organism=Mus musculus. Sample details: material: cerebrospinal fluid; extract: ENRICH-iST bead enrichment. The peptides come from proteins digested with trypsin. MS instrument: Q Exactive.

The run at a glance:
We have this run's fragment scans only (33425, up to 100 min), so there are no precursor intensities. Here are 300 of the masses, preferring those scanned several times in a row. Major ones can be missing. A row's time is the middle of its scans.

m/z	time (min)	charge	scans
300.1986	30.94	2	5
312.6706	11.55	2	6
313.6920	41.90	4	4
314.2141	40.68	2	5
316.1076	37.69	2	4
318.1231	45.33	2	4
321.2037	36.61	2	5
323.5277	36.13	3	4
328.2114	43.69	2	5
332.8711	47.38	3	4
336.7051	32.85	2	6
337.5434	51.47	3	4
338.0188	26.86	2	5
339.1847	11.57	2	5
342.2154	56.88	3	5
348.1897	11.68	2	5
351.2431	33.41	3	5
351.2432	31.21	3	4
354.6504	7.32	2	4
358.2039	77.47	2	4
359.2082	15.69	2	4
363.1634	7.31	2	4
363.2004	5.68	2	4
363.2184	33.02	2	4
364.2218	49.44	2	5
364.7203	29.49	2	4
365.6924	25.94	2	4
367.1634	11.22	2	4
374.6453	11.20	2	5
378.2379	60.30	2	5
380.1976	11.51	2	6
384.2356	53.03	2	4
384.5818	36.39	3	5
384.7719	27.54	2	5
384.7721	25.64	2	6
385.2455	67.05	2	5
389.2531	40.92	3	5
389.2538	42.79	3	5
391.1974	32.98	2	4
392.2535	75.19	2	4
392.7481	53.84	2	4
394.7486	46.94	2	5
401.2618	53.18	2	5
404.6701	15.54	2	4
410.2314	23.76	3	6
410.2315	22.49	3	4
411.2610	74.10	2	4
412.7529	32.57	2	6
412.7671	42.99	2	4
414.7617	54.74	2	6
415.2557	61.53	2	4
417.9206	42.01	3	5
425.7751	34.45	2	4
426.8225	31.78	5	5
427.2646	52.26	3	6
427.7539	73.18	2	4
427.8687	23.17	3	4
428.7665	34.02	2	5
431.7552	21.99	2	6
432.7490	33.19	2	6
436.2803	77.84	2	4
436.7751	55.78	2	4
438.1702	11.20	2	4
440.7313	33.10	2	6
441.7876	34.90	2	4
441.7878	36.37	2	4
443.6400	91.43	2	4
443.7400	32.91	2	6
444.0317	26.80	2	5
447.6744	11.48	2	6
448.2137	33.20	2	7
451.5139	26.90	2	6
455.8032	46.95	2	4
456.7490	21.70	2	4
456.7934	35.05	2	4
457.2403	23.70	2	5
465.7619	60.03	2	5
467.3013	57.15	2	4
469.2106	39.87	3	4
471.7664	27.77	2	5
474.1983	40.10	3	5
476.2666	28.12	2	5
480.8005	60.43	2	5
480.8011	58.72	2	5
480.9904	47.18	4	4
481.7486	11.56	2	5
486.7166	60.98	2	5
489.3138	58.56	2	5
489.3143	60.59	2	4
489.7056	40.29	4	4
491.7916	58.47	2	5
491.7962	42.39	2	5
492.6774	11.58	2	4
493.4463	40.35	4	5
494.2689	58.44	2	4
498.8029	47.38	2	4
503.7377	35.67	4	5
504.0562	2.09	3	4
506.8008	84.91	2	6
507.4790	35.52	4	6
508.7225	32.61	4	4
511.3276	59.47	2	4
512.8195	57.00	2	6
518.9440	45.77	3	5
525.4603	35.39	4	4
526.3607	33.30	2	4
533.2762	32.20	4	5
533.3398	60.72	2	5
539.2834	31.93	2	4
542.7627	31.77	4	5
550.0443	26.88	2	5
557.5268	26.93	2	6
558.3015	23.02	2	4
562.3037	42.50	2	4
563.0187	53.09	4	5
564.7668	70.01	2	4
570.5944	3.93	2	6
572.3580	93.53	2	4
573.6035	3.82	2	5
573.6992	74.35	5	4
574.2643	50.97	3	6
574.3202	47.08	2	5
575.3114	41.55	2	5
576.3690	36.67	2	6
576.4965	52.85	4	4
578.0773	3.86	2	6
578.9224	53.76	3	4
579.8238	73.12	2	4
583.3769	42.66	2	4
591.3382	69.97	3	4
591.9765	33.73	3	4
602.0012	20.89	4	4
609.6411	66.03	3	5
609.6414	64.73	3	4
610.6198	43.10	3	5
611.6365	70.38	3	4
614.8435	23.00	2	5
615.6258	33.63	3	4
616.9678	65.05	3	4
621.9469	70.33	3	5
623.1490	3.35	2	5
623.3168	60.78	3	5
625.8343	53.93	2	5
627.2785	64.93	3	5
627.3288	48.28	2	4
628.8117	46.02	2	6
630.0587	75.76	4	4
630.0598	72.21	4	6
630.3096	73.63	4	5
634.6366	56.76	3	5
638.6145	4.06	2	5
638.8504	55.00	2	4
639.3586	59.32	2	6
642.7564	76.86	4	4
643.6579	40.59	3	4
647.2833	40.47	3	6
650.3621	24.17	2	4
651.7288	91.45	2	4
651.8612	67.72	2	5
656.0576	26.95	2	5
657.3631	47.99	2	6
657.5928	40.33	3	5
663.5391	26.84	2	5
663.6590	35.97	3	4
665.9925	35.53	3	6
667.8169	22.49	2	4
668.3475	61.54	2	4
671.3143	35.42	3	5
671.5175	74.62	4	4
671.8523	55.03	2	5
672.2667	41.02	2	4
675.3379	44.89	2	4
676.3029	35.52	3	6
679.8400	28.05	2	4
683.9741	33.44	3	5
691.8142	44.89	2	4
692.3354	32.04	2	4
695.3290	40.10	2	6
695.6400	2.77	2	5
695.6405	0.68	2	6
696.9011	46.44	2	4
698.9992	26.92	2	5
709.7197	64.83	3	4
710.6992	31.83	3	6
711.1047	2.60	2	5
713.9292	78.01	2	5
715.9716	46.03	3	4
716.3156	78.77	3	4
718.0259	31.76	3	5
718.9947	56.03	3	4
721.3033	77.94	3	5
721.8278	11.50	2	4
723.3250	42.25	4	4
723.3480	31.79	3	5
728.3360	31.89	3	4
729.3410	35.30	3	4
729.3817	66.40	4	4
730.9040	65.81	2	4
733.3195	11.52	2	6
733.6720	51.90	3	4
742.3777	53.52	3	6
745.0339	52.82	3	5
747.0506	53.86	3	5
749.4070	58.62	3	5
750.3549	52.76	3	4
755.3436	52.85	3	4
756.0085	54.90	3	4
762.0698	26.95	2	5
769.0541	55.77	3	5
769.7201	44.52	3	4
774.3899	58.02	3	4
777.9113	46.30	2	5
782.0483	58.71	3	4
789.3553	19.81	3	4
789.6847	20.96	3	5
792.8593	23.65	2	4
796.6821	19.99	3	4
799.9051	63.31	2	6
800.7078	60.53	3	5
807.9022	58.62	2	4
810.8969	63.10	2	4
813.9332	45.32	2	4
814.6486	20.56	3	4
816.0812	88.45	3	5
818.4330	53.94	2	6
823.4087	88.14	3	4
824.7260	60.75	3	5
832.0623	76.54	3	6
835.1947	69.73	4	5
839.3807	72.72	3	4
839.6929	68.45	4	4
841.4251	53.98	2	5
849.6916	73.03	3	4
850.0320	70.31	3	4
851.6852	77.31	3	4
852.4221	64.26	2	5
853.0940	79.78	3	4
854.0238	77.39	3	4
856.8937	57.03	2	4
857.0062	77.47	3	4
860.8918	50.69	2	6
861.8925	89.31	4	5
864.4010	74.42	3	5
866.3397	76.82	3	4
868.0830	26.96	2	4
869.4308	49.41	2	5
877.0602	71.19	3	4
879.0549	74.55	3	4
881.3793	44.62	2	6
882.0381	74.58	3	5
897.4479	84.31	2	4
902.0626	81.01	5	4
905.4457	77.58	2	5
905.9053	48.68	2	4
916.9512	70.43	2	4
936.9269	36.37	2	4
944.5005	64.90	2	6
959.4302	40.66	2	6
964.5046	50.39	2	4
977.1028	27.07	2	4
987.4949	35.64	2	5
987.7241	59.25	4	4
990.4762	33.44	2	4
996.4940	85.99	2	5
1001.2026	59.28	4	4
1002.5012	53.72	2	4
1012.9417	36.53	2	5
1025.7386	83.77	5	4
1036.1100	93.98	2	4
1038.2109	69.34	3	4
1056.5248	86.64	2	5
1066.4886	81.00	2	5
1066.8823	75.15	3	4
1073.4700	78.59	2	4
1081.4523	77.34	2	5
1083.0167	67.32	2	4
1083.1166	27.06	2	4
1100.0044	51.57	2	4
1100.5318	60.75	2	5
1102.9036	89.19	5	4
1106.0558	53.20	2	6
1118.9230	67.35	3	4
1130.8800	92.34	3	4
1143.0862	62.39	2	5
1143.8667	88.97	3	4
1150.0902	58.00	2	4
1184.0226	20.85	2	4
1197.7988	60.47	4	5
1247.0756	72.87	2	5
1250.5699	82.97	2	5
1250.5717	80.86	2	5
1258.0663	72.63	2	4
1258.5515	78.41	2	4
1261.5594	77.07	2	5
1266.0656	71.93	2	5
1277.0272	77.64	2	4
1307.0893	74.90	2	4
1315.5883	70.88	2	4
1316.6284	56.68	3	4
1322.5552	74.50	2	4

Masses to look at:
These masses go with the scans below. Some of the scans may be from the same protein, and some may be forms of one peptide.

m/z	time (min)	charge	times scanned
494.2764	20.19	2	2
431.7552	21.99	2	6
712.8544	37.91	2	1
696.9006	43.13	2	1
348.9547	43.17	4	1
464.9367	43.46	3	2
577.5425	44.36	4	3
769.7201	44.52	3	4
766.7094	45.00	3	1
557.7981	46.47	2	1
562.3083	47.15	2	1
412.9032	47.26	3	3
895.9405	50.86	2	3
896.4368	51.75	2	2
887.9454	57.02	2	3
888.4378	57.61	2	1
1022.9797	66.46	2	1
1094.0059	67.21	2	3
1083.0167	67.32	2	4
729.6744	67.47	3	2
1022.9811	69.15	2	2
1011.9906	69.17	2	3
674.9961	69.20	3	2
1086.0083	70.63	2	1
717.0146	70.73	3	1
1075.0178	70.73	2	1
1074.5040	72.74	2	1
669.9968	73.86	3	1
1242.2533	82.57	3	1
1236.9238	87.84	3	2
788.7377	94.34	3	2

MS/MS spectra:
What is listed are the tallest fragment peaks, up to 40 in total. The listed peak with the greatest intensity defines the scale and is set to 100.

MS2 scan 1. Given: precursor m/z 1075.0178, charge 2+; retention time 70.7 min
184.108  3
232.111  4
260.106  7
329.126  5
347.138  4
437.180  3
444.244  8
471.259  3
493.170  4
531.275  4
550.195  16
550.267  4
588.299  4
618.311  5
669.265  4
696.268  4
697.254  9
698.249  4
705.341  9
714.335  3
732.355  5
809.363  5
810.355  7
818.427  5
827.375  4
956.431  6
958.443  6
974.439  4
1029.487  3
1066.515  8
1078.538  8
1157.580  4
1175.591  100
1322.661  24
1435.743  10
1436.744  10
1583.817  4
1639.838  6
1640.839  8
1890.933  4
Best match: QMSYGFLFPPYLSSSPEAK
Probability correct: 0.99
Also possible: none
Fragment annotation: [(232.111, "a2"), (260.106, "b2"), (329.126, "b3-H2O"), (347.138, "b3"), (444.244, "y4"), (471.259, "int(PPYL)"), (493.170, "b4-NH3"), (531.275, "y5"), (550.195, "b5-NH3"), (588.299, "y11++"), (618.311, "y6"), (705.341, "y7"), (809.363, "b7-H2O"), (810.355, "b7-NH3"), (818.427, "y8"), (827.375, "b7"), (956.431, "b8-H2O"), (974.439, "b8"), (1078.538, "y10"), (1157.580, "y11-H2O"), (1175.591, "y11"), (1322.661, "y12"), (1435.743, "y13"), (1436.744, "y13 M+1"), (1639.838, "y15"), (1640.839, "y15 M+1")]

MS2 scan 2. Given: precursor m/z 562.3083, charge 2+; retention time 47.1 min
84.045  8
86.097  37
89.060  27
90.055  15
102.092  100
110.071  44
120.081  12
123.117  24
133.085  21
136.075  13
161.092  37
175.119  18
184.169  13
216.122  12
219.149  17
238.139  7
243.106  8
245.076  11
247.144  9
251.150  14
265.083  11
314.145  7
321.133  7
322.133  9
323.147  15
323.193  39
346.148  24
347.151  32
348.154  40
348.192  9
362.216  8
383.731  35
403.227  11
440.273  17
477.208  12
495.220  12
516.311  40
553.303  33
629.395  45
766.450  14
Best match: EDLHLLVER
Probability correct: 0.99
Also possible: none
Fragment annotation: [(84.045, "immonium E-H2O"), (86.097, "immonium L/I"), (110.071, "immonium H"), (175.119, "y1"), (245.076, "b2"), (383.731, "y6++"), (403.227, "y3"), (440.273, "y7++"), (477.208, "b4-H2O"), (495.220, "b4"), (516.311, "y4"), (553.303, "parent-H2O++"), (629.395, "y5"), (766.450, "y6")]

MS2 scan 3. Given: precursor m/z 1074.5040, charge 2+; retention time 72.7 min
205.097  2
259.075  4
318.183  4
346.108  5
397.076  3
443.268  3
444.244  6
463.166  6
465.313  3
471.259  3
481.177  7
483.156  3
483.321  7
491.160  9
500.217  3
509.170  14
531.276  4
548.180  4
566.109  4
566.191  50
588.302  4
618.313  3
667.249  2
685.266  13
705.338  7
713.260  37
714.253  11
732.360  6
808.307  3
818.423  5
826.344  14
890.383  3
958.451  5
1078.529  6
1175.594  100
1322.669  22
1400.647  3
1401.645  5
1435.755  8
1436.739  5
Against scan 1, the neutral mass is about 1.03 Da lighter. Recurring here: that scan's y6, y7, y8, y10, y11, y11++, y12 and y13. Moved by the same mass: scan 1's b2 to 259.075, b3 to 346.108, b7 to 826.344.
Best match: [Gln->pyro-Glu]-QM[Oxidation]SYGFLFPPYLSSSPEAK
Probability correct: 0.99
Also possible: none
Fragment annotation: [(205.097, "int(GF)"), (259.075, "b2"), (318.183, "int(GFL)"), (346.108, "b3"), (444.244, "y4"), (471.259, "int(PPYL)"), (481.177, "a4"), (491.160, "b4-H2O"), (509.170, "b4"), (531.276, "y5"), (548.180, "b5-H2O"), (566.191, "b5"), (588.302, "y11++"), (618.313, "y6"), (685.266, "a6"), (705.338, "y7"), (713.260, "b6"), (818.423, "y8"), (826.344, "b7"), (1078.529, "y10"), (1175.594, "y11"), (1322.669, "y12"), (1435.755, "y13")]

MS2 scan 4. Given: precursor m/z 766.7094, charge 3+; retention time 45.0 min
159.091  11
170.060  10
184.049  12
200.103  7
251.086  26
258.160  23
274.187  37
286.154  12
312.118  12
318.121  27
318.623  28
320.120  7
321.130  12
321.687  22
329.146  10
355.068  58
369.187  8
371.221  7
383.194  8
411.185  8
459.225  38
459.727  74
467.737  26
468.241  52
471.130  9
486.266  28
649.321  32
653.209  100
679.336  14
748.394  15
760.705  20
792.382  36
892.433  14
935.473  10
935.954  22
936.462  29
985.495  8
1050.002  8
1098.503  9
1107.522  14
Best match: QAEVSSIPEHLTNC[Trioxidation]VRPDVR
Probability correct: 0.70
Also possible: another sequence or form (0.30)
Fragment annotation: [(200.103, "b2"), (274.187, "y2"), (312.118, "b3-NH3"), (321.687, "y5++"), (329.146, "b3"), (369.187, "int(RPD)"), (371.221, "y6++"), (411.185, "b4-NH3"), (486.266, "y4"), (679.336, "y11++"), (760.705, "parent-H2O+++"), (792.382, "y13++"), (892.433, "y7"), (935.954, "y16++"), (936.462, "y16++ M+1"), (985.495, "y17++"), (1050.002, "y18++"), (1107.522, "y9")]

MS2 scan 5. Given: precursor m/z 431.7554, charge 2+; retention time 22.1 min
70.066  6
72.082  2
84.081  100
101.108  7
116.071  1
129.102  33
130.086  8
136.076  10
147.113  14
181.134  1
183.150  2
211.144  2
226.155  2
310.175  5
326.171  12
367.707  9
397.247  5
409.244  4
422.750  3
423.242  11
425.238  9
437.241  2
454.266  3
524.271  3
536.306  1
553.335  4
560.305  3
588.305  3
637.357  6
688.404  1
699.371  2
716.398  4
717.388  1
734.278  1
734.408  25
Best match: KPLDVYK
Probability correct: 0.99
Also possible: none
Fragment annotation: [(70.066, "immonium P"), (72.082, "immonium V"), (84.081, "immonium K-NH3"), (101.108, "a1"), (129.102, "y1-H2O"), (130.086, "y1-NH3"), (136.076, "immonium Y"), (147.113, "y1"), (183.150, "int(PL-CO)"), (211.144, "int(PL)"), (226.155, "b2"), (310.175, "y2"), (326.171, "int(PLD)"), (367.707, "y6++"), (409.244, "y3"), (422.750, "parent-H2O++"), (423.242, "parent-NH3++"), (425.238, "int(PLDV)"), (437.241, "b4-NH3"), (454.266, "b4"), (524.271, "y4"), (536.306, "b5-NH3"), (553.335, "b5"), (588.305, "int(PLDVY)"), (637.357, "y5"), (688.404, "a6"), (699.371, "b6-NH3"), (716.398, "b6"), (717.388, "y6-NH3"), (734.408, "y6")]

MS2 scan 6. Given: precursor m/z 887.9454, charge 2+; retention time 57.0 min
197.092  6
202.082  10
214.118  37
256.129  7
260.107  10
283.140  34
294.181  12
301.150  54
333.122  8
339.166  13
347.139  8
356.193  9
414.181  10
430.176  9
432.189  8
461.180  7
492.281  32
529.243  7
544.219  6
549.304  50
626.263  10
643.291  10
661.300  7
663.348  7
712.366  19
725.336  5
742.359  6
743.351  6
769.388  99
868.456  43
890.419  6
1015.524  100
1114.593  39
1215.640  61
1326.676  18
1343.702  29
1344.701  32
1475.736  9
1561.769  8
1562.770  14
Best match: VNSMQTVFVGYGPTFK
Probability correct: 0.99
Also possible: none
Fragment annotation: [(197.092, "b2-NH3"), (202.082, "int(NS)"), (214.118, "b2"), (256.129, "int(GPT)"), (260.107, "int(MQ)"), (283.140, "b3-H2O"), (294.181, "y2"), (301.150, "b3"), (333.122, "int(NSM)"), (347.139, "int(SMQ)"), (414.181, "b4-H2O"), (432.189, "b4"), (461.180, "int(NSMQ)"), (492.281, "y4"), (549.304, "y5"), (643.291, "b6-H2O"), (661.300, "b6"), (663.348, "y12-H2O++"), (712.366, "y6"), (742.359, "b7-H2O"), (769.388, "y7"), (868.456, "y8"), (1015.524, "y9"), (1114.593, "y10"), (1215.640, "y11"), (1326.676, "y12-NH3"), (1343.702, "y12"), (1344.701, "y12 M+1"), (1561.769, "y14"), (1562.770, "y14 M+1")]

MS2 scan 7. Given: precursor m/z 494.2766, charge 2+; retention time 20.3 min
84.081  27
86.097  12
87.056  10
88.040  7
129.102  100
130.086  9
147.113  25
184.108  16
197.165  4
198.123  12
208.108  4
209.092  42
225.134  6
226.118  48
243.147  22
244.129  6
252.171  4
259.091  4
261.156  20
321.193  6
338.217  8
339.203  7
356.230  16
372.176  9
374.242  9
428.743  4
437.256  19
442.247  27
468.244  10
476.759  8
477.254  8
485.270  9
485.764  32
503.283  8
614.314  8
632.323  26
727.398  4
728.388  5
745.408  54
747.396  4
Best match: NKLEELNK
Probability correct: 0.99
Also possible: none
Fragment annotation: [(84.081, "immonium K-NH3"), (86.097, "immonium L/I"), (87.056, "a1"), (129.102, "y1-H2O"), (130.086, "y1-NH3"), (147.113, "y1"), (225.134, "b2-H2O"), (226.118, "b2-NH3"), (243.147, "b2"), (244.129, "y2-NH3"), (259.091, "int(EE)"), (261.156, "y2"), (338.217, "b3-H2O"), (339.203, "b3-NH3"), (356.230, "b3"), (372.176, "int(LEE)"), (374.242, "y3"), (428.743, "y7-NH3++"), (437.256, "y7++"), (468.244, "b4-NH3"), (485.270, "b4"), (485.764, "parent-NH3++"), (503.283, "y4"), (614.314, "b5"), (632.323, "y5"), (727.398, "b6"), (728.388, "y6-NH3"), (745.408, "y6")]

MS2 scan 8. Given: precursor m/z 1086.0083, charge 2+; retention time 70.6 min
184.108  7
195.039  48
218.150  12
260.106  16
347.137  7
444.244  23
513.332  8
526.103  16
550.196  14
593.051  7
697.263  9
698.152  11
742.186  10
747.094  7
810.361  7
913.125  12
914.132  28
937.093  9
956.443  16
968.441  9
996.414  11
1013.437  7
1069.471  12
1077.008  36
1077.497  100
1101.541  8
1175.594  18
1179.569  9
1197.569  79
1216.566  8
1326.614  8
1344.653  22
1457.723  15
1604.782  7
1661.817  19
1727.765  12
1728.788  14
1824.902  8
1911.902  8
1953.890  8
Best match: no peptide assigned

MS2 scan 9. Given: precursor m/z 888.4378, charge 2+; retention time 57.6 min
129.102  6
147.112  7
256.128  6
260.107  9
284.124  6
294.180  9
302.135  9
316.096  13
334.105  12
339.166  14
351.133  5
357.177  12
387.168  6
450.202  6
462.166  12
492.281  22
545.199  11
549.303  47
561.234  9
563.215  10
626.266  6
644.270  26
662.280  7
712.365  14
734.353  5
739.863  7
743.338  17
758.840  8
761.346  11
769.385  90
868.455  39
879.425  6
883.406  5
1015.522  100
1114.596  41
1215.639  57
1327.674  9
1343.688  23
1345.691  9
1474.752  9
Compared with scan 6, the neutral mass is about 0.98 Da heavier. Recurring here: that scan's y5, y6, y7, y8, y9, y10, y11 and y12. Moved by the same mass: that scan's b3 to 302.135, b6 to 662.280.
Best match: VN[Deamidated]SMQTVFVGYGPTFK
Probability correct: 0.98
Also possible: none
Fragment annotation: [(129.102, "y1-H2O"), (147.112, "y1"), (256.128, "int(GPT)"), (260.107, "int(MQ)"), (284.124, "b3-H2O"), (294.180, "y2"), (302.135, "b3"), (316.096, "int(N[Deamidated]SM-H2O)"), (334.105, "int(N[Deamidated]SM)"), (462.166, "int(N[Deamidated]SMQ)"), (492.281, "y4"), (549.303, "y5"), (561.234, "b5"), (644.270, "b6-H2O"), (662.280, "b6"), (712.365, "y6"), (743.338, "b7-H2O"), (761.346, "b7"), (769.385, "y7"), (868.455, "y8"), (879.425, "parent-H2O++"), (1015.522, "y9"), (1114.596, "y10"), (1215.639, "y11"), (1343.688, "y12")]

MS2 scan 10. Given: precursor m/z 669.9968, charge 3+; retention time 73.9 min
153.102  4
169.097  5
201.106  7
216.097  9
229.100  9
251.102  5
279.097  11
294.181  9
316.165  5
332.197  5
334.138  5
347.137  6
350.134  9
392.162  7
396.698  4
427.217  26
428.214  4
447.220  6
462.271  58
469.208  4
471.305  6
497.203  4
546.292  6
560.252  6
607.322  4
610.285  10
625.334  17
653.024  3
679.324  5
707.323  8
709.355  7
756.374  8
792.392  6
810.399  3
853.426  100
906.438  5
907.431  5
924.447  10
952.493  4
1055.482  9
Best match: YDAFLVTNMVPMYPAFK with an M+1 precursor
Probability correct: 0.99
Also possible: none
Fragment annotation: [(169.097, "int(PA)"), (201.106, "int(PM-CO)"), (216.097, "int(TN)"), (229.100, "int(PM)"), (251.102, "a2"), (279.097, "b2"), (294.181, "y2"), (316.165, "int(PAF)"), (332.197, "int(AFL)"), (334.138, "int(DAF)"), (347.137, "int(TNM)"), (350.134, "b3"), (392.162, "int(PMY)"), (427.217, "y7++"), (447.220, "int(DAFL)"), (462.271, "y4"), (469.208, "a4"), (497.203, "b4"), (560.252, "int(PMYPA)"), (610.285, "b5"), (625.334, "y5"), (707.323, "int(PMYPAF)"), (709.355, "b6"), (756.374, "y6"), (792.392, "b7-H2O"), (810.399, "b7"), (853.426, "y7"), (906.438, "b8-H2O"), (924.447, "b8"), (952.493, "y8"), (1055.482, "b9")]

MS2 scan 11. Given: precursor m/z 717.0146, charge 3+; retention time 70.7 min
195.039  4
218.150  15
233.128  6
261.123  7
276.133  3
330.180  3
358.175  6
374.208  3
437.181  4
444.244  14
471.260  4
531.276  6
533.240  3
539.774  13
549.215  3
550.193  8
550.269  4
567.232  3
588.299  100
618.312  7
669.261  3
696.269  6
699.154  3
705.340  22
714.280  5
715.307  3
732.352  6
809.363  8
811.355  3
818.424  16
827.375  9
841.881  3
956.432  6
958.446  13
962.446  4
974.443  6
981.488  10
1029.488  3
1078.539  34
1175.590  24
Same neutral mass as scan 1, in a different charge state and at about the same time. Recurring here: scan 1's y4, y5, y6, y7, y8, y10, y11 and y11++.
Best match: QMSYGFLFPPYLSSSPEAK
Probability correct: 0.99
Also possible: none
Fragment annotation: [(218.150, "y2"), (233.128, "int(PY-CO)"), (261.123, "int(PY)"), (358.175, "int(PPY)"), (374.208, "int(PYL)"), (444.244, "y4"), (471.260, "int(PPYL)"), (531.276, "y5"), (539.774, "y10++"), (549.215, "b5-H2O"), (550.193, "b5-NH3"), (588.299, "y11++"), (618.312, "y6"), (705.340, "y7"), (809.363, "b7-H2O"), (818.424, "y8"), (827.375, "b7"), (956.432, "b8-H2O"), (974.443, "b8"), (981.488, "y9"), (1078.539, "y10"), (1175.590, "y11")]

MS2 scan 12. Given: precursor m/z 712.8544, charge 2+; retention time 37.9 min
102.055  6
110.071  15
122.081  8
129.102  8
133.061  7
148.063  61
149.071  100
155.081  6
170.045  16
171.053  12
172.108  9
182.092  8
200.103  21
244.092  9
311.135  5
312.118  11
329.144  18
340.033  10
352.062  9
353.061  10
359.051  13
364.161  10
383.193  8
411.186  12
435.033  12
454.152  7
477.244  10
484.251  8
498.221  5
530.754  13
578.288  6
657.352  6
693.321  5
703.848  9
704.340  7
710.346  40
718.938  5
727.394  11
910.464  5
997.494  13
Best match: QAEVSSIPEHLTN
Probability correct: 0.99
Also possible: none
Fragment annotation: [(102.055, "immonium E"), (110.071, "immonium H"), (133.061, "y1"), (172.108, "a2"), (182.092, "b2-H2O"), (200.103, "b2"), (311.135, "b3-H2O"), (312.118, "b3-NH3"), (329.144, "b3"), (364.161, "int(PEH)"), (411.186, "b4-NH3"), (477.244, "int(IPEH)"), (484.251, "y4"), (498.221, "b5-NH3"), (530.754, "b10-H2O++"), (578.288, "int(PEHLT)"), (693.321, "y6-NH3"), (703.848, "parent-H2O++"), (704.340, "parent-NH3++"), (710.346, "y6"), (910.464, "y8"), (997.494, "y9")]

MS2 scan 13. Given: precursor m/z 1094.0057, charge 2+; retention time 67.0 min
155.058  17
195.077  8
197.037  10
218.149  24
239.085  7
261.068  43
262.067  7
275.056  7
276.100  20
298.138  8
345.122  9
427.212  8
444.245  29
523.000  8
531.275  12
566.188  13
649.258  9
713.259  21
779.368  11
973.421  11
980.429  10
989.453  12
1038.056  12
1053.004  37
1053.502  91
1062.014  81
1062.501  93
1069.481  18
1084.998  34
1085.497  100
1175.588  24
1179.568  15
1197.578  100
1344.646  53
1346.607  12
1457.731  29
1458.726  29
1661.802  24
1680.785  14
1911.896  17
Best match: unknown

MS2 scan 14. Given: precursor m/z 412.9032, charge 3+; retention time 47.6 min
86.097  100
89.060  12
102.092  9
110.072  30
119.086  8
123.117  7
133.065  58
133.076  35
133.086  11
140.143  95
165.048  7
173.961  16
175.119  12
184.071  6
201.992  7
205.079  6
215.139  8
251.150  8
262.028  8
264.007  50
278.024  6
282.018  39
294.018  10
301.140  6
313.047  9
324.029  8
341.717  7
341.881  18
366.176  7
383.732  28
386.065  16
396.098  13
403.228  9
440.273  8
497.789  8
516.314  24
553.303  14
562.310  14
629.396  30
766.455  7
Compared with scan 2, this peptide measures about 113.09 Da heavier. The peaks in common include scan 2's y1, y3, y4, y5, y6, y6++ and y7++.
Best match: IEDLHLLVER
Probability correct: 0.99
Also possible: none
Fragment annotation: [(86.097, "immonium L/I"), (110.072, "immonium H"), (175.119, "y1"), (215.139, "a2"), (366.176, "int(DLH)"), (383.732, "y6++"), (403.228, "y3"), (440.273, "y7++"), (497.789, "y8++"), (516.314, "y4"), (553.303, "y9-H2O++"), (562.310, "y9++"), (629.396, "y5"), (766.455, "y6")]

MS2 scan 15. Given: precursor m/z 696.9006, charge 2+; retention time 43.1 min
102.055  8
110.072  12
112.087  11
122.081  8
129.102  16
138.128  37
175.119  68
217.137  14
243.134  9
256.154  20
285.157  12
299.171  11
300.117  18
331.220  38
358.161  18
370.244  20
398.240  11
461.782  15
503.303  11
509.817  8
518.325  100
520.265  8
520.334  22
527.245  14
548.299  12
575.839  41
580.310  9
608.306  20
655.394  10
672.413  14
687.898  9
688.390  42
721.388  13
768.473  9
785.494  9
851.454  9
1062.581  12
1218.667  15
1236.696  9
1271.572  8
Relative to scan 14, this peptide measures about 156.10 Da heavier. Shared peaks include scan 14's y1. Shifted by that mass, divided by the ion's charge: scan 14's y4 to 672.413 (y5 here), y5 to 785.494 (y6 here), y6++ to 461.782 (y7++ here), y7++ to 518.325 (y8++ here), y8++ to 575.839 (y9++ here).
Best match: IEDLHLLVERR
Probability correct: 0.99
Also possible: none
Fragment annotation: [(102.055, "immonium E"), (110.072, "immonium H"), (112.087, "immonium R-NH3"), (175.119, "y1"), (243.134, "b2"), (331.220, "y2"), (358.161, "b3"), (461.782, "y7++"), (509.817, "y8-NH3++"), (518.325, "y8++"), (575.839, "y9++"), (580.310, "a5"), (608.306, "b5"), (655.394, "y5-NH3"), (672.413, "y5"), (687.898, "parent-H2O++"), (688.390, "parent-NH3++"), (721.388, "b6"), (768.473, "y6-NH3"), (785.494, "y6"), (1062.581, "b9")]

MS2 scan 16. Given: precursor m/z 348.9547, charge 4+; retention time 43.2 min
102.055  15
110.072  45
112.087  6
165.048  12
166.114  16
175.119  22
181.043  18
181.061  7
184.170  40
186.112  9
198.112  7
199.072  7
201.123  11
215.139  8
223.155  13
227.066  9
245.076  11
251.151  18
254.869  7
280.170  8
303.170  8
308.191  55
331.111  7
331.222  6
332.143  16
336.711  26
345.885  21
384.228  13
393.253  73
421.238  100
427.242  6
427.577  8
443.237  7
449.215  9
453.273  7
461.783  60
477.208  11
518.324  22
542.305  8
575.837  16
The same neutral mass as scan 15, at another charge and at about the same time. Shared peaks include scan 15's y1, y2, y7++, y8++ and y9++.
Best match: IEDLHLLVERR
Probability correct: 0.99
Also possible: none
Fragment annotation: [(102.055, "immonium E"), (110.072, "immonium H"), (112.087, "immonium R-NH3"), (166.114, "y2++"), (175.119, "y1"), (215.139, "a2"), (223.155, "int(LH-CO)"), (227.066, "int(ED-H2O)"), (245.076, "int(ED)"), (251.151, "int(LH)"), (280.170, "y4++"), (308.191, "y7+++"), (331.222, "y2"), (336.711, "y5++"), (345.885, "y8+++"), (384.228, "y9+++"), (393.253, "y6++"), (427.242, "y10+++"), (427.577, "y10+++ M+1"), (443.237, "y3-NH3"), (453.273, "y7-NH3++"), (461.783, "y7++"), (518.324, "y8++"), (542.305, "y4-NH3"), (575.837, "y9++")]

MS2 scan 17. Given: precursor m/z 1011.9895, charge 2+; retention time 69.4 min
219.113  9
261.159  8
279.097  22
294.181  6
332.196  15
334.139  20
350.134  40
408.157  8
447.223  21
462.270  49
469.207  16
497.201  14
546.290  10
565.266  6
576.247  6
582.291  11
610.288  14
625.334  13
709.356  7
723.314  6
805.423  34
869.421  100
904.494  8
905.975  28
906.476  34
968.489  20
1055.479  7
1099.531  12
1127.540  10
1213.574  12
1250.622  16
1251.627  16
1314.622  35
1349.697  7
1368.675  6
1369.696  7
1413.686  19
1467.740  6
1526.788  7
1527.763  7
Best match: YDAFLVTNMVPM[Oxidation]YPAFK
Probability correct: 0.99
Also possible: none
Fragment annotation: [(219.113, "int(AF)"), (261.159, "int(FL)"), (279.097, "b2"), (294.181, "y2"), (332.196, "int(AFL)"), (334.139, "int(DAF)"), (350.134, "b3"), (408.157, "int(PM[Oxidation]Y)"), (447.223, "int(DAFL)"), (462.270, "y4"), (469.207, "a4"), (497.201, "b4"), (576.247, "int(PM[Oxidation]YPA)"), (582.291, "a5"), (610.288, "b5"), (625.334, "y5"), (709.356, "b6"), (723.314, "int(PM[Oxidation]YPAF)"), (805.423, "y7-CH4SO"), (869.421, "y7"), (904.494, "y8-CH4SO"), (968.489, "y8"), (1055.479, "b9"), (1099.531, "y9"), (1213.574, "y10"), (1250.622, "y11-CH4SO"), (1251.627, "y11-CH4SO M+1"), (1314.622, "y11"), (1349.697, "y12-CH4SO"), (1413.686, "y12")]

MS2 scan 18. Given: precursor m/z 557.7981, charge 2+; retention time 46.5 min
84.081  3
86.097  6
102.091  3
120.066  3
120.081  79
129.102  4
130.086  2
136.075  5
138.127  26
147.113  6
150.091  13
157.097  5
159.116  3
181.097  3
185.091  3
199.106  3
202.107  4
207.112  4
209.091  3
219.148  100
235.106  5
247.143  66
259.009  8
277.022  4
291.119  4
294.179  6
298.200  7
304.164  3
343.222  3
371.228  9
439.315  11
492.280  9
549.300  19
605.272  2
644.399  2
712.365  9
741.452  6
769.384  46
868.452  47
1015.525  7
Relative to scan 6, this peptide measures about 660.29 Da lighter. Shared peaks include that scan's y2, y4, y5, y6, y7, y8 and y9.
Best match: VFVGYGPTFK
Probability correct: 0.99
Also possible: none
Fragment annotation: [(84.081, "immonium K-NH3"), (120.081, "immonium F"), (129.102, "y1-H2O"), (130.086, "y1-NH3"), (136.075, "immonium Y"), (147.113, "y1"), (157.097, "int(VG)"), (181.097, "int(PT-H2O)"), (199.106, "int(PT)"), (219.148, "a2"), (247.143, "b2"), (294.179, "y2"), (304.164, "int(FVG)"), (492.280, "y4"), (549.300, "y5"), (712.365, "y6"), (769.384, "y7"), (868.452, "y8"), (1015.525, "y9")]

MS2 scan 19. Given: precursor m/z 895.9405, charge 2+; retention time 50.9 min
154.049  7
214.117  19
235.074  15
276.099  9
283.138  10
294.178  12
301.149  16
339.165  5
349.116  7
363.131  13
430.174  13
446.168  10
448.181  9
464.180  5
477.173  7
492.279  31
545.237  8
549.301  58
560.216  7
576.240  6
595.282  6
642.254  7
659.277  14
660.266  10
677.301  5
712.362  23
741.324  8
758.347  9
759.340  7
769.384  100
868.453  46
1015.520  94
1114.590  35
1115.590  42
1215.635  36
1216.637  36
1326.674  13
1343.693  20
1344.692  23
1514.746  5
Against scan 6, the neutral mass is about 15.99 Da heavier. Shared peaks include scan 6's y5, y6, y7, y8, y9, y10, y11 and y12. Shifted by that mass: scan 6's b4 to 448.181.
Best match: VNSM[Oxidation]QTVFVGYGPTFK
Probability correct: 0.99
Also possible: none
Fragment annotation: [(214.117, "b2"), (235.074, "int(SM[Oxidation])"), (276.099, "int(M[Oxidation]Q)"), (283.138, "b3-H2O"), (294.178, "y2"), (301.149, "b3"), (349.116, "int(NSM[Oxidation])"), (363.131, "int(SM[Oxidation]Q)"), (430.174, "b4-H2O"), (448.181, "b4"), (464.180, "int(SM[Oxidation]QT)"), (477.173, "int(NSM[Oxidation]Q)"), (492.279, "y4"), (549.301, "y5"), (576.240, "b5"), (659.277, "b6-H2O"), (660.266, "b6-NH3"), (712.362, "y6"), (758.347, "b7-H2O"), (769.384, "y7"), (868.453, "y8"), (1015.520, "y9"), (1114.590, "y10"), (1115.590, "y10 M+1"), (1215.635, "y11"), (1216.637, "y11 M+1"), (1326.674, "y12-NH3"), (1343.693, "y12"), (1344.692, "y12 M+1")]

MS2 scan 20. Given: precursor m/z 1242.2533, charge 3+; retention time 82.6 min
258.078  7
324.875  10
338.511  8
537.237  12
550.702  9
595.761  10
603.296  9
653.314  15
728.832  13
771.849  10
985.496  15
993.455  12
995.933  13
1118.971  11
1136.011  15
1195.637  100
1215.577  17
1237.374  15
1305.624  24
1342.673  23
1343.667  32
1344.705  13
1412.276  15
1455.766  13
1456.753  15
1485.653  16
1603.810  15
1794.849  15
Best match: TSYDILYHTDFESGYSEIFLM[Oxidation]PLWTSYTISK with an M+1 precursor
Probability correct: 0.60
Also possible: another sequence or form (0.40)
Fragment annotation: [(985.496, "y8"), (993.455, "b8"), (995.933, "b17-H2O++"), (1195.637, "y10"), (1342.673, "y11"), (1343.667, "y11 M+1"), (1455.766, "y12"), (1485.653, "b12")]

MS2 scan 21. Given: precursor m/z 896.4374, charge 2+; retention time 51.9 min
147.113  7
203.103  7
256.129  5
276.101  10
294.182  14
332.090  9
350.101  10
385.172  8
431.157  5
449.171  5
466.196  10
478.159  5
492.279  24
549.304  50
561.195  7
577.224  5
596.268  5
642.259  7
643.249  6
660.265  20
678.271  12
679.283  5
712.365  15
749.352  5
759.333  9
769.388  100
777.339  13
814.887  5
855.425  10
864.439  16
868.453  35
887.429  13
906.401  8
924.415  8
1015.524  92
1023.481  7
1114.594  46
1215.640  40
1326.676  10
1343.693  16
Against scan 19, the neutral mass is about 0.99 Da heavier. The peaks in common include that scan's y5, y6, y7, y8, y9, y10, y11 and y12. Shifted by that mass: that scan's b4 to 449.171, b5 to 577.224.
Best match: VN[Deamidated]SM[Oxidation]QTVFVGYGPTFK
Probability correct: 0.98
Also possible: none
Fragment annotation: [(147.113, "y1"), (256.129, "int(GPT)"), (276.101, "int(M[Oxidation]Q)"), (294.182, "y2"), (332.090, "int(N[Deamidated]SM[Oxidation]-H2O)"), (350.101, "int(N[Deamidated]SM[Oxidation])"), (385.172, "b4-CH4SO"), (431.157, "b4-H2O"), (449.171, "b4"), (478.159, "int(N[Deamidated]SM[Oxidation]Q)"), (492.279, "y4"), (549.304, "y5"), (577.224, "b5"), (660.265, "b6-H2O"), (678.271, "b6"), (712.365, "y6"), (749.352, "a7"), (759.333, "b7-H2O"), (769.388, "y7"), (777.339, "b7"), (864.439, "parent-CH4SO++"), (868.453, "y8"), (887.429, "parent-H2O++"), (906.401, "b8-H2O"), (924.415, "b8"), (1015.524, "y9"), (1023.481, "b9"), (1114.594, "y10"), (1215.640, "y11"), (1326.676, "y12-NH3"), (1343.693, "y12")]

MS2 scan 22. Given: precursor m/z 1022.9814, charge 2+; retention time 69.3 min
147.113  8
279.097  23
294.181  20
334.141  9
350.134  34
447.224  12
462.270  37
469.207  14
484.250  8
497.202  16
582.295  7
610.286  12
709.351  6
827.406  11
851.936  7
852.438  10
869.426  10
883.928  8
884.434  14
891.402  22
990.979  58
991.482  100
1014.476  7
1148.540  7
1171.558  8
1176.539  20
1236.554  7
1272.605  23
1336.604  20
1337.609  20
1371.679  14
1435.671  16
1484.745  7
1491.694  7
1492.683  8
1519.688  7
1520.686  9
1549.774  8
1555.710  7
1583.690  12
Best match: no confident match

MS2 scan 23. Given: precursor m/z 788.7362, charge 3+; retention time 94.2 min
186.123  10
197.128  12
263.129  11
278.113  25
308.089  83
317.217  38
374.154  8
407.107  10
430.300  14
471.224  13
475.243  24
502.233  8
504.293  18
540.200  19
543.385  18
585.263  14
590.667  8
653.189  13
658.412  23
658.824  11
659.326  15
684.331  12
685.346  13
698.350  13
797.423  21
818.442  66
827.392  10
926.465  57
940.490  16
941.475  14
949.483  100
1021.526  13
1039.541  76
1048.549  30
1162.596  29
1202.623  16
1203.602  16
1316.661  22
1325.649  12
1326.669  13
Best match: VPPFENIELYNVMC[Carbamidomethyl]DLLGLK
Probability correct: 0.99
Also possible: none
Fragment annotation: [(197.128, "b2"), (278.113, "int(YN)"), (317.217, "y3"), (407.107, "int(MC[Carbamidomethyl]D)"), (430.300, "y4"), (471.224, "int(PPFE)"), (475.243, "y8++"), (502.233, "int(C[Carbamidomethyl]DLL)"), (543.385, "y5"), (585.263, "int(PPFEN)"), (658.412, "y6"), (684.331, "b6"), (698.350, "int(PPFENI)"), (797.423, "b7"), (818.442, "y7"), (926.465, "b8"), (949.483, "y8"), (1021.526, "b9-H2O"), (1039.541, "b9"), (1048.549, "y9"), (1162.596, "y10"), (1202.623, "b10"), (1316.661, "b11"), (1325.649, "y11")]

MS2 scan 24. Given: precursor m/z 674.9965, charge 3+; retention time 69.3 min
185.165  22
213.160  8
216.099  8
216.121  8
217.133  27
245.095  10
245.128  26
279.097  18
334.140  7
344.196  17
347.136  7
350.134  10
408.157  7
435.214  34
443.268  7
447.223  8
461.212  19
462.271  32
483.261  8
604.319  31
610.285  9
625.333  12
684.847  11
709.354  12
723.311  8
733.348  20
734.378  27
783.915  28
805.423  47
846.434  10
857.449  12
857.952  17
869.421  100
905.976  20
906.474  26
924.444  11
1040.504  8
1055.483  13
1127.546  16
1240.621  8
The same neutral mass as scan 17, in a different charge state and at about the same time. Recurring here: scan 17's b2, b3, b5, b6, b9, y4, y5 and y7.
Best match: YDAFLVTNMVPM[Oxidation]YPAFK
Probability correct: 0.99
Also possible: none
Fragment annotation: [(279.097, "b2"), (334.140, "int(DAF)"), (347.136, "int(TNM)"), (350.134, "b3"), (408.157, "int(PM[Oxidation]Y)"), (435.214, "y7++"), (447.223, "int(DAFL)"), (462.271, "y4"), (610.285, "b5"), (625.333, "y5"), (709.354, "b6"), (723.311, "int(PM[Oxidation]YPAF)"), (805.423, "y7-CH4SO"), (869.421, "y7"), (924.444, "b8"), (1055.483, "b9")]
Likely co-fragmented peptide: LVPFVVQLSGHLAQETER (3+), giving b2 213.160, y6 733.348, y7 846.434, y9 1040.504, y10 1127.546, y11 1240.621

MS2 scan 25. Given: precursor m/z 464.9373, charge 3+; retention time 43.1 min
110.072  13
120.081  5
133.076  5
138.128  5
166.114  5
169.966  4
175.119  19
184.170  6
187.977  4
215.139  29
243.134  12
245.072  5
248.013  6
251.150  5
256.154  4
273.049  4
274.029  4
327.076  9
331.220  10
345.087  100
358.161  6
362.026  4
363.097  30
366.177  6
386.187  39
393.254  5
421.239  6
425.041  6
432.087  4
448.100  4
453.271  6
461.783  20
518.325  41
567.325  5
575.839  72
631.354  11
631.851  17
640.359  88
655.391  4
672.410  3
Same neutral mass as scan 16, in a different charge state and at about the same time. Recurring here: scan 16's y1, y2, y2++, y6++, y7++, y8++ and y9++.
Best match: IEDLHLLVERR
Probability correct: 0.99
Also possible: none
Fragment annotation: [(110.072, "immonium H"), (166.114, "y2++"), (175.119, "y1"), (215.139, "a2"), (243.134, "b2"), (251.150, "int(LH)"), (331.220, "y2"), (358.161, "b3"), (366.177, "int(DLH)"), (393.254, "y6++"), (453.271, "y7-NH3++"), (461.783, "y7++"), (518.325, "y8++"), (567.325, "y9-NH3++"), (575.839, "y9++"), (631.354, "y10-H2O++"), (631.851, "y10-NH3++"), (640.359, "y10++"), (655.391, "y5-NH3"), (672.410, "y5")]

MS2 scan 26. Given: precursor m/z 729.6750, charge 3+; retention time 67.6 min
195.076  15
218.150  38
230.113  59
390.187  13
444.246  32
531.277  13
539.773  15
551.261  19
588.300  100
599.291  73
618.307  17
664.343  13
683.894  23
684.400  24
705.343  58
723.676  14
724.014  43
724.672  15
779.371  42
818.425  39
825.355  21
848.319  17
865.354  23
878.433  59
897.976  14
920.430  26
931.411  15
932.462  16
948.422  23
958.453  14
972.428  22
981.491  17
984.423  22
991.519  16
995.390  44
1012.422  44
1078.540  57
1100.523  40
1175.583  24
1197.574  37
Best match: not identified

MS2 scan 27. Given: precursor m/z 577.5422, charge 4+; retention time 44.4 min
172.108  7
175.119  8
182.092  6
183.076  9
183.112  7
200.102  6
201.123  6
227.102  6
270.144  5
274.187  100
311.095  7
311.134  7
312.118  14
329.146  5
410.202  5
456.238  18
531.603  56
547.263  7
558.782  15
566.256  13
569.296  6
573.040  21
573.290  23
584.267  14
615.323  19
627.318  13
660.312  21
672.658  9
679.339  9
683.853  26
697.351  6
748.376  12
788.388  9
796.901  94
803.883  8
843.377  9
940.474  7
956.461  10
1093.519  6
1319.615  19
Best match: QAEVSSIPEHLTNC[Carbamidomethyl]VRPDVR
Probability correct: 0.99
Also possible: none
Fragment annotation: [(172.108, "a2"), (175.119, "y1"), (182.092, "b2-H2O"), (183.076, "b2-NH3"), (183.112, "int(SI-H2O)"), (200.102, "b2"), (201.123, "int(SI)"), (227.102, "int(PE)"), (274.187, "y2"), (311.134, "b3-H2O"), (312.118, "b3-NH3"), (329.146, "b3"), (410.202, "b4-H2O"), (456.238, "y11+++"), (531.603, "y13+++"), (558.782, "y9++"), (569.296, "y14+++"), (573.040, "parent-H2O++++"), (573.290, "parent-NH3++++"), (584.267, "b6-H2O"), (615.323, "y10++"), (627.318, "y16+++"), (683.853, "y11++"), (697.351, "b7-H2O"), (748.376, "y12++"), (788.388, "y13-NH3++"), (796.901, "y13++"), (940.474, "y16++")]

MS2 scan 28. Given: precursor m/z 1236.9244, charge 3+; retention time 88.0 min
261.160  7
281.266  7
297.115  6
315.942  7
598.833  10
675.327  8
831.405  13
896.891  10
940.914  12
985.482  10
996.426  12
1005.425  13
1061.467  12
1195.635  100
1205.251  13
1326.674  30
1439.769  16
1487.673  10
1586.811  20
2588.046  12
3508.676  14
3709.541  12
Best match: TSYDILYHTDFESGYSEIFLMPLWTSYTISK with an M+1 precursor
Probability correct: 0.60
Also possible: another sequence or form (0.40)
Fragment annotation: [(261.160, "int(IF)"), (675.327, "b6-H2O"), (896.891, "b15++"), (985.482, "y8"), (1061.467, "b18++"), (1195.635, "y10"), (1326.674, "y11"), (1439.769, "y12"), (1586.811, "y13")]

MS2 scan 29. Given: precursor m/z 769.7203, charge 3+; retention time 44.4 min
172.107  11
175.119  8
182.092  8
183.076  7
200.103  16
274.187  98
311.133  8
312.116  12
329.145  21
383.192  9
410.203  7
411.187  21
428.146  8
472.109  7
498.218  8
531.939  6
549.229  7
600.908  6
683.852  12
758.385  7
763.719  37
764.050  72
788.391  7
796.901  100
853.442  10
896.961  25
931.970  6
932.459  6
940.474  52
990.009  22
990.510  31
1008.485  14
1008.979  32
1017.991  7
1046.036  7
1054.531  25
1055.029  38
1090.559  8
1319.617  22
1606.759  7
Same neutral mass as scan 27, in a different charge state and at about the same time. The peaks in common include that scan's b2, b3, y1, y2, y11++, y13++ and y16++.
Best match: QAEVSSIPEHLTNC[Carbamidomethyl]VRPDVR
Probability correct: 0.90
Also possible: none
Fragment annotation: [(172.107, "a2"), (175.119, "y1"), (182.092, "b2-H2O"), (183.076, "b2-NH3"), (200.103, "b2"), (274.187, "y2"), (311.133, "b3-H2O"), (312.116, "b3-NH3"), (329.145, "b3"), (410.203, "b4-H2O"), (411.187, "b4-NH3"), (498.218, "b5-NH3"), (683.852, "y11++"), (763.719, "parent-H2O+++"), (764.050, "parent-NH3+++"), (788.391, "y13-NH3++"), (796.901, "y13++"), (853.442, "y14++"), (896.961, "y15++"), (940.474, "y16++"), (990.009, "y17++"), (990.510, "y17++ M+1"), (1008.485, "b18-H2O++"), (1008.979, "b18-NH3++"), (1054.531, "y18++"), (1055.029, "y18++ M+1")]

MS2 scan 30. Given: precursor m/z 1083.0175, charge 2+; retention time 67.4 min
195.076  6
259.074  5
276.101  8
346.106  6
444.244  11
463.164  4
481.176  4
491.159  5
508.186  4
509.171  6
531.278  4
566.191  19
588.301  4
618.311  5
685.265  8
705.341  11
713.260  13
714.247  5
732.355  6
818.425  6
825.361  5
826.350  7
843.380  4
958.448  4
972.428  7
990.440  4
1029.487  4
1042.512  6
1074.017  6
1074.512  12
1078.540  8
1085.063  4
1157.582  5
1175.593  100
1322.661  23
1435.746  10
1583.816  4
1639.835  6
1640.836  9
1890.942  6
Relative to scan 11, the neutral mass is about 16.00 Da heavier. Recurring here: that scan's y4, y5, y6, y7, y8, y10, y11 and y11++. Shifted by that mass: that scan's b8 to 990.440.
Best match: QM[Oxidation]SYGFLFPPYLSSSPEAK
Probability correct: 0.99
Also possible: none
Fragment annotation: [(259.074, "b2-NH3"), (276.101, "b2"), (346.106, "b3-NH3"), (444.244, "y4"), (508.186, "b4-H2O"), (509.171, "b4-NH3"), (531.278, "y5"), (566.191, "b5-NH3"), (588.301, "y11++"), (618.311, "y6"), (705.341, "y7"), (713.260, "b6-NH3"), (818.425, "y8"), (825.361, "b7-H2O"), (826.350, "b7-NH3"), (972.428, "b8-H2O"), (990.440, "b8"), (1074.017, "parent-H2O++"), (1074.512, "parent-NH3++"), (1078.540, "y10"), (1157.582, "y11-H2O"), (1175.593, "y11"), (1322.661, "y12"), (1435.746, "y13"), (1639.835, "y15"), (1640.836, "y15 M+1")]

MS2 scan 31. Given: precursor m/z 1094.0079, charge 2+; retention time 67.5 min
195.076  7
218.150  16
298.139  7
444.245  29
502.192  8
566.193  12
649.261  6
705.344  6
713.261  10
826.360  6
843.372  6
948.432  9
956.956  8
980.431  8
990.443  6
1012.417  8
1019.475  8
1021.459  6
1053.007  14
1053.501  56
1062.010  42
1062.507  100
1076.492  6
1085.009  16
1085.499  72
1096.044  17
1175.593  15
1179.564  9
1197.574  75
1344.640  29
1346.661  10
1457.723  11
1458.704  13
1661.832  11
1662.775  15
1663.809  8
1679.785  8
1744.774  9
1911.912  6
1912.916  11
Best match: none found

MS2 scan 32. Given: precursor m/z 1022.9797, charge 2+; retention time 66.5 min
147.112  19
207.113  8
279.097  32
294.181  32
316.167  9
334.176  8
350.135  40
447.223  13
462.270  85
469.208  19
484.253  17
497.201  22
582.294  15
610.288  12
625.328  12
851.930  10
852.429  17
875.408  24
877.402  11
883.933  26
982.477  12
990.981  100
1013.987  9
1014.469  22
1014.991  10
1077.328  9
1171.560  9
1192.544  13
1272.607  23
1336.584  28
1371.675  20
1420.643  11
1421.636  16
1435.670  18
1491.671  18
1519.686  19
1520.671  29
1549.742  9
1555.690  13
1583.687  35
Best match: no confident match

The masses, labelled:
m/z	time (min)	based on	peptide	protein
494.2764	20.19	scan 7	NKLEELNK	Enpp2
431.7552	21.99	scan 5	KPLDVYK	Enpp2
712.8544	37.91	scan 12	QAEVSSIPEHLTN	Enpp2
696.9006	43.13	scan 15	IEDLHLLVERR	Enpp2
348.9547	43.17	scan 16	IEDLHLLVERR	Enpp2
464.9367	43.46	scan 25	IEDLHLLVERR	Enpp2
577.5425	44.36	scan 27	QAEVSSIPEHLTNC[Carbamidomethyl]VRPDVR	Enpp2
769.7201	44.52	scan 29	QAEVSSIPEHLTNC[Carbamidomethyl]VRPDVR	Enpp2
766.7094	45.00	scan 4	QAEVSSIPEHLTNC[Trioxidation]VRPDVR (uncertain)	Enpp2, if the peptide is right
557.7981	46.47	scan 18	VFVGYGPTFK	Enpp2
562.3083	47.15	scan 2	EDLHLLVER	Enpp2
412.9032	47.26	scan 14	IEDLHLLVER	Enpp2
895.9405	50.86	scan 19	VNSM[Oxidation]QTVFVGYGPTFK	Enpp2
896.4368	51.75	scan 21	VN[Deamidated]SM[Oxidation]QTVFVGYGPTFK	Enpp2
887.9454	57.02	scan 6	VNSMQTVFVGYGPTFK	Enpp2
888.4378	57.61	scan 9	VN[Deamidated]SMQTVFVGYGPTFK	Enpp2
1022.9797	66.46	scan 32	unknown	-
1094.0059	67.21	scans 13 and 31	unknown	-
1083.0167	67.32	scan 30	QM[Oxidation]SYGFLFPPYLSSSPEAK	Enpp2
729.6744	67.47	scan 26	unknown	-
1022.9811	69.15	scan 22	unknown	-
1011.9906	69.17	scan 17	YDAFLVTNMVPM[Oxidation]YPAFK	Enpp2
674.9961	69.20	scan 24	YDAFLVTNMVPM[Oxidation]YPAFK	Enpp2
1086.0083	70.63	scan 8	unknown	-
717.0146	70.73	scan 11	QMSYGFLFPPYLSSSPEAK	Enpp2
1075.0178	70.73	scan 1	QMSYGFLFPPYLSSSPEAK	Enpp2
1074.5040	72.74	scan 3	[Gln->pyro-Glu]-QM[Oxidation]SYGFLFPPYLSSSPEAK	Enpp2
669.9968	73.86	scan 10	YDAFLVTNMVPMYPAFK with an M+1 precursor	Enpp2
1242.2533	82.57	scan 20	TSYDILYHTDFESGYSEIFLM[Oxidation]PLWTSYTISK with an M+1 precursor (uncertain)	Enpp2, if the peptide is right
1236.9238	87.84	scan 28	TSYDILYHTDFESGYSEIFLMPLWTSYTISK with an M+1 precursor (uncertain)	Enpp2, if the peptide is right
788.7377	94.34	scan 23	VPPFENIELYNVMC[Carbamidomethyl]DLLGLK	Enpp2

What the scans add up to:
- Scans 1, 2, 3, 5, 6, 7, 9, 10, 11, 12, 14, 15, 16, 17, 18, 19, 21, 23, 24, 25, 27, 29 and 30: 12 peptides of Autotaxin (Enpp2, Q9R1E6). These scans cover residues 440-450, 456-462, 480-495, 500-519, 576-583, 638-657 and 674-709 of its 862 residues. Scans 4, 20 and 28 may belong here too.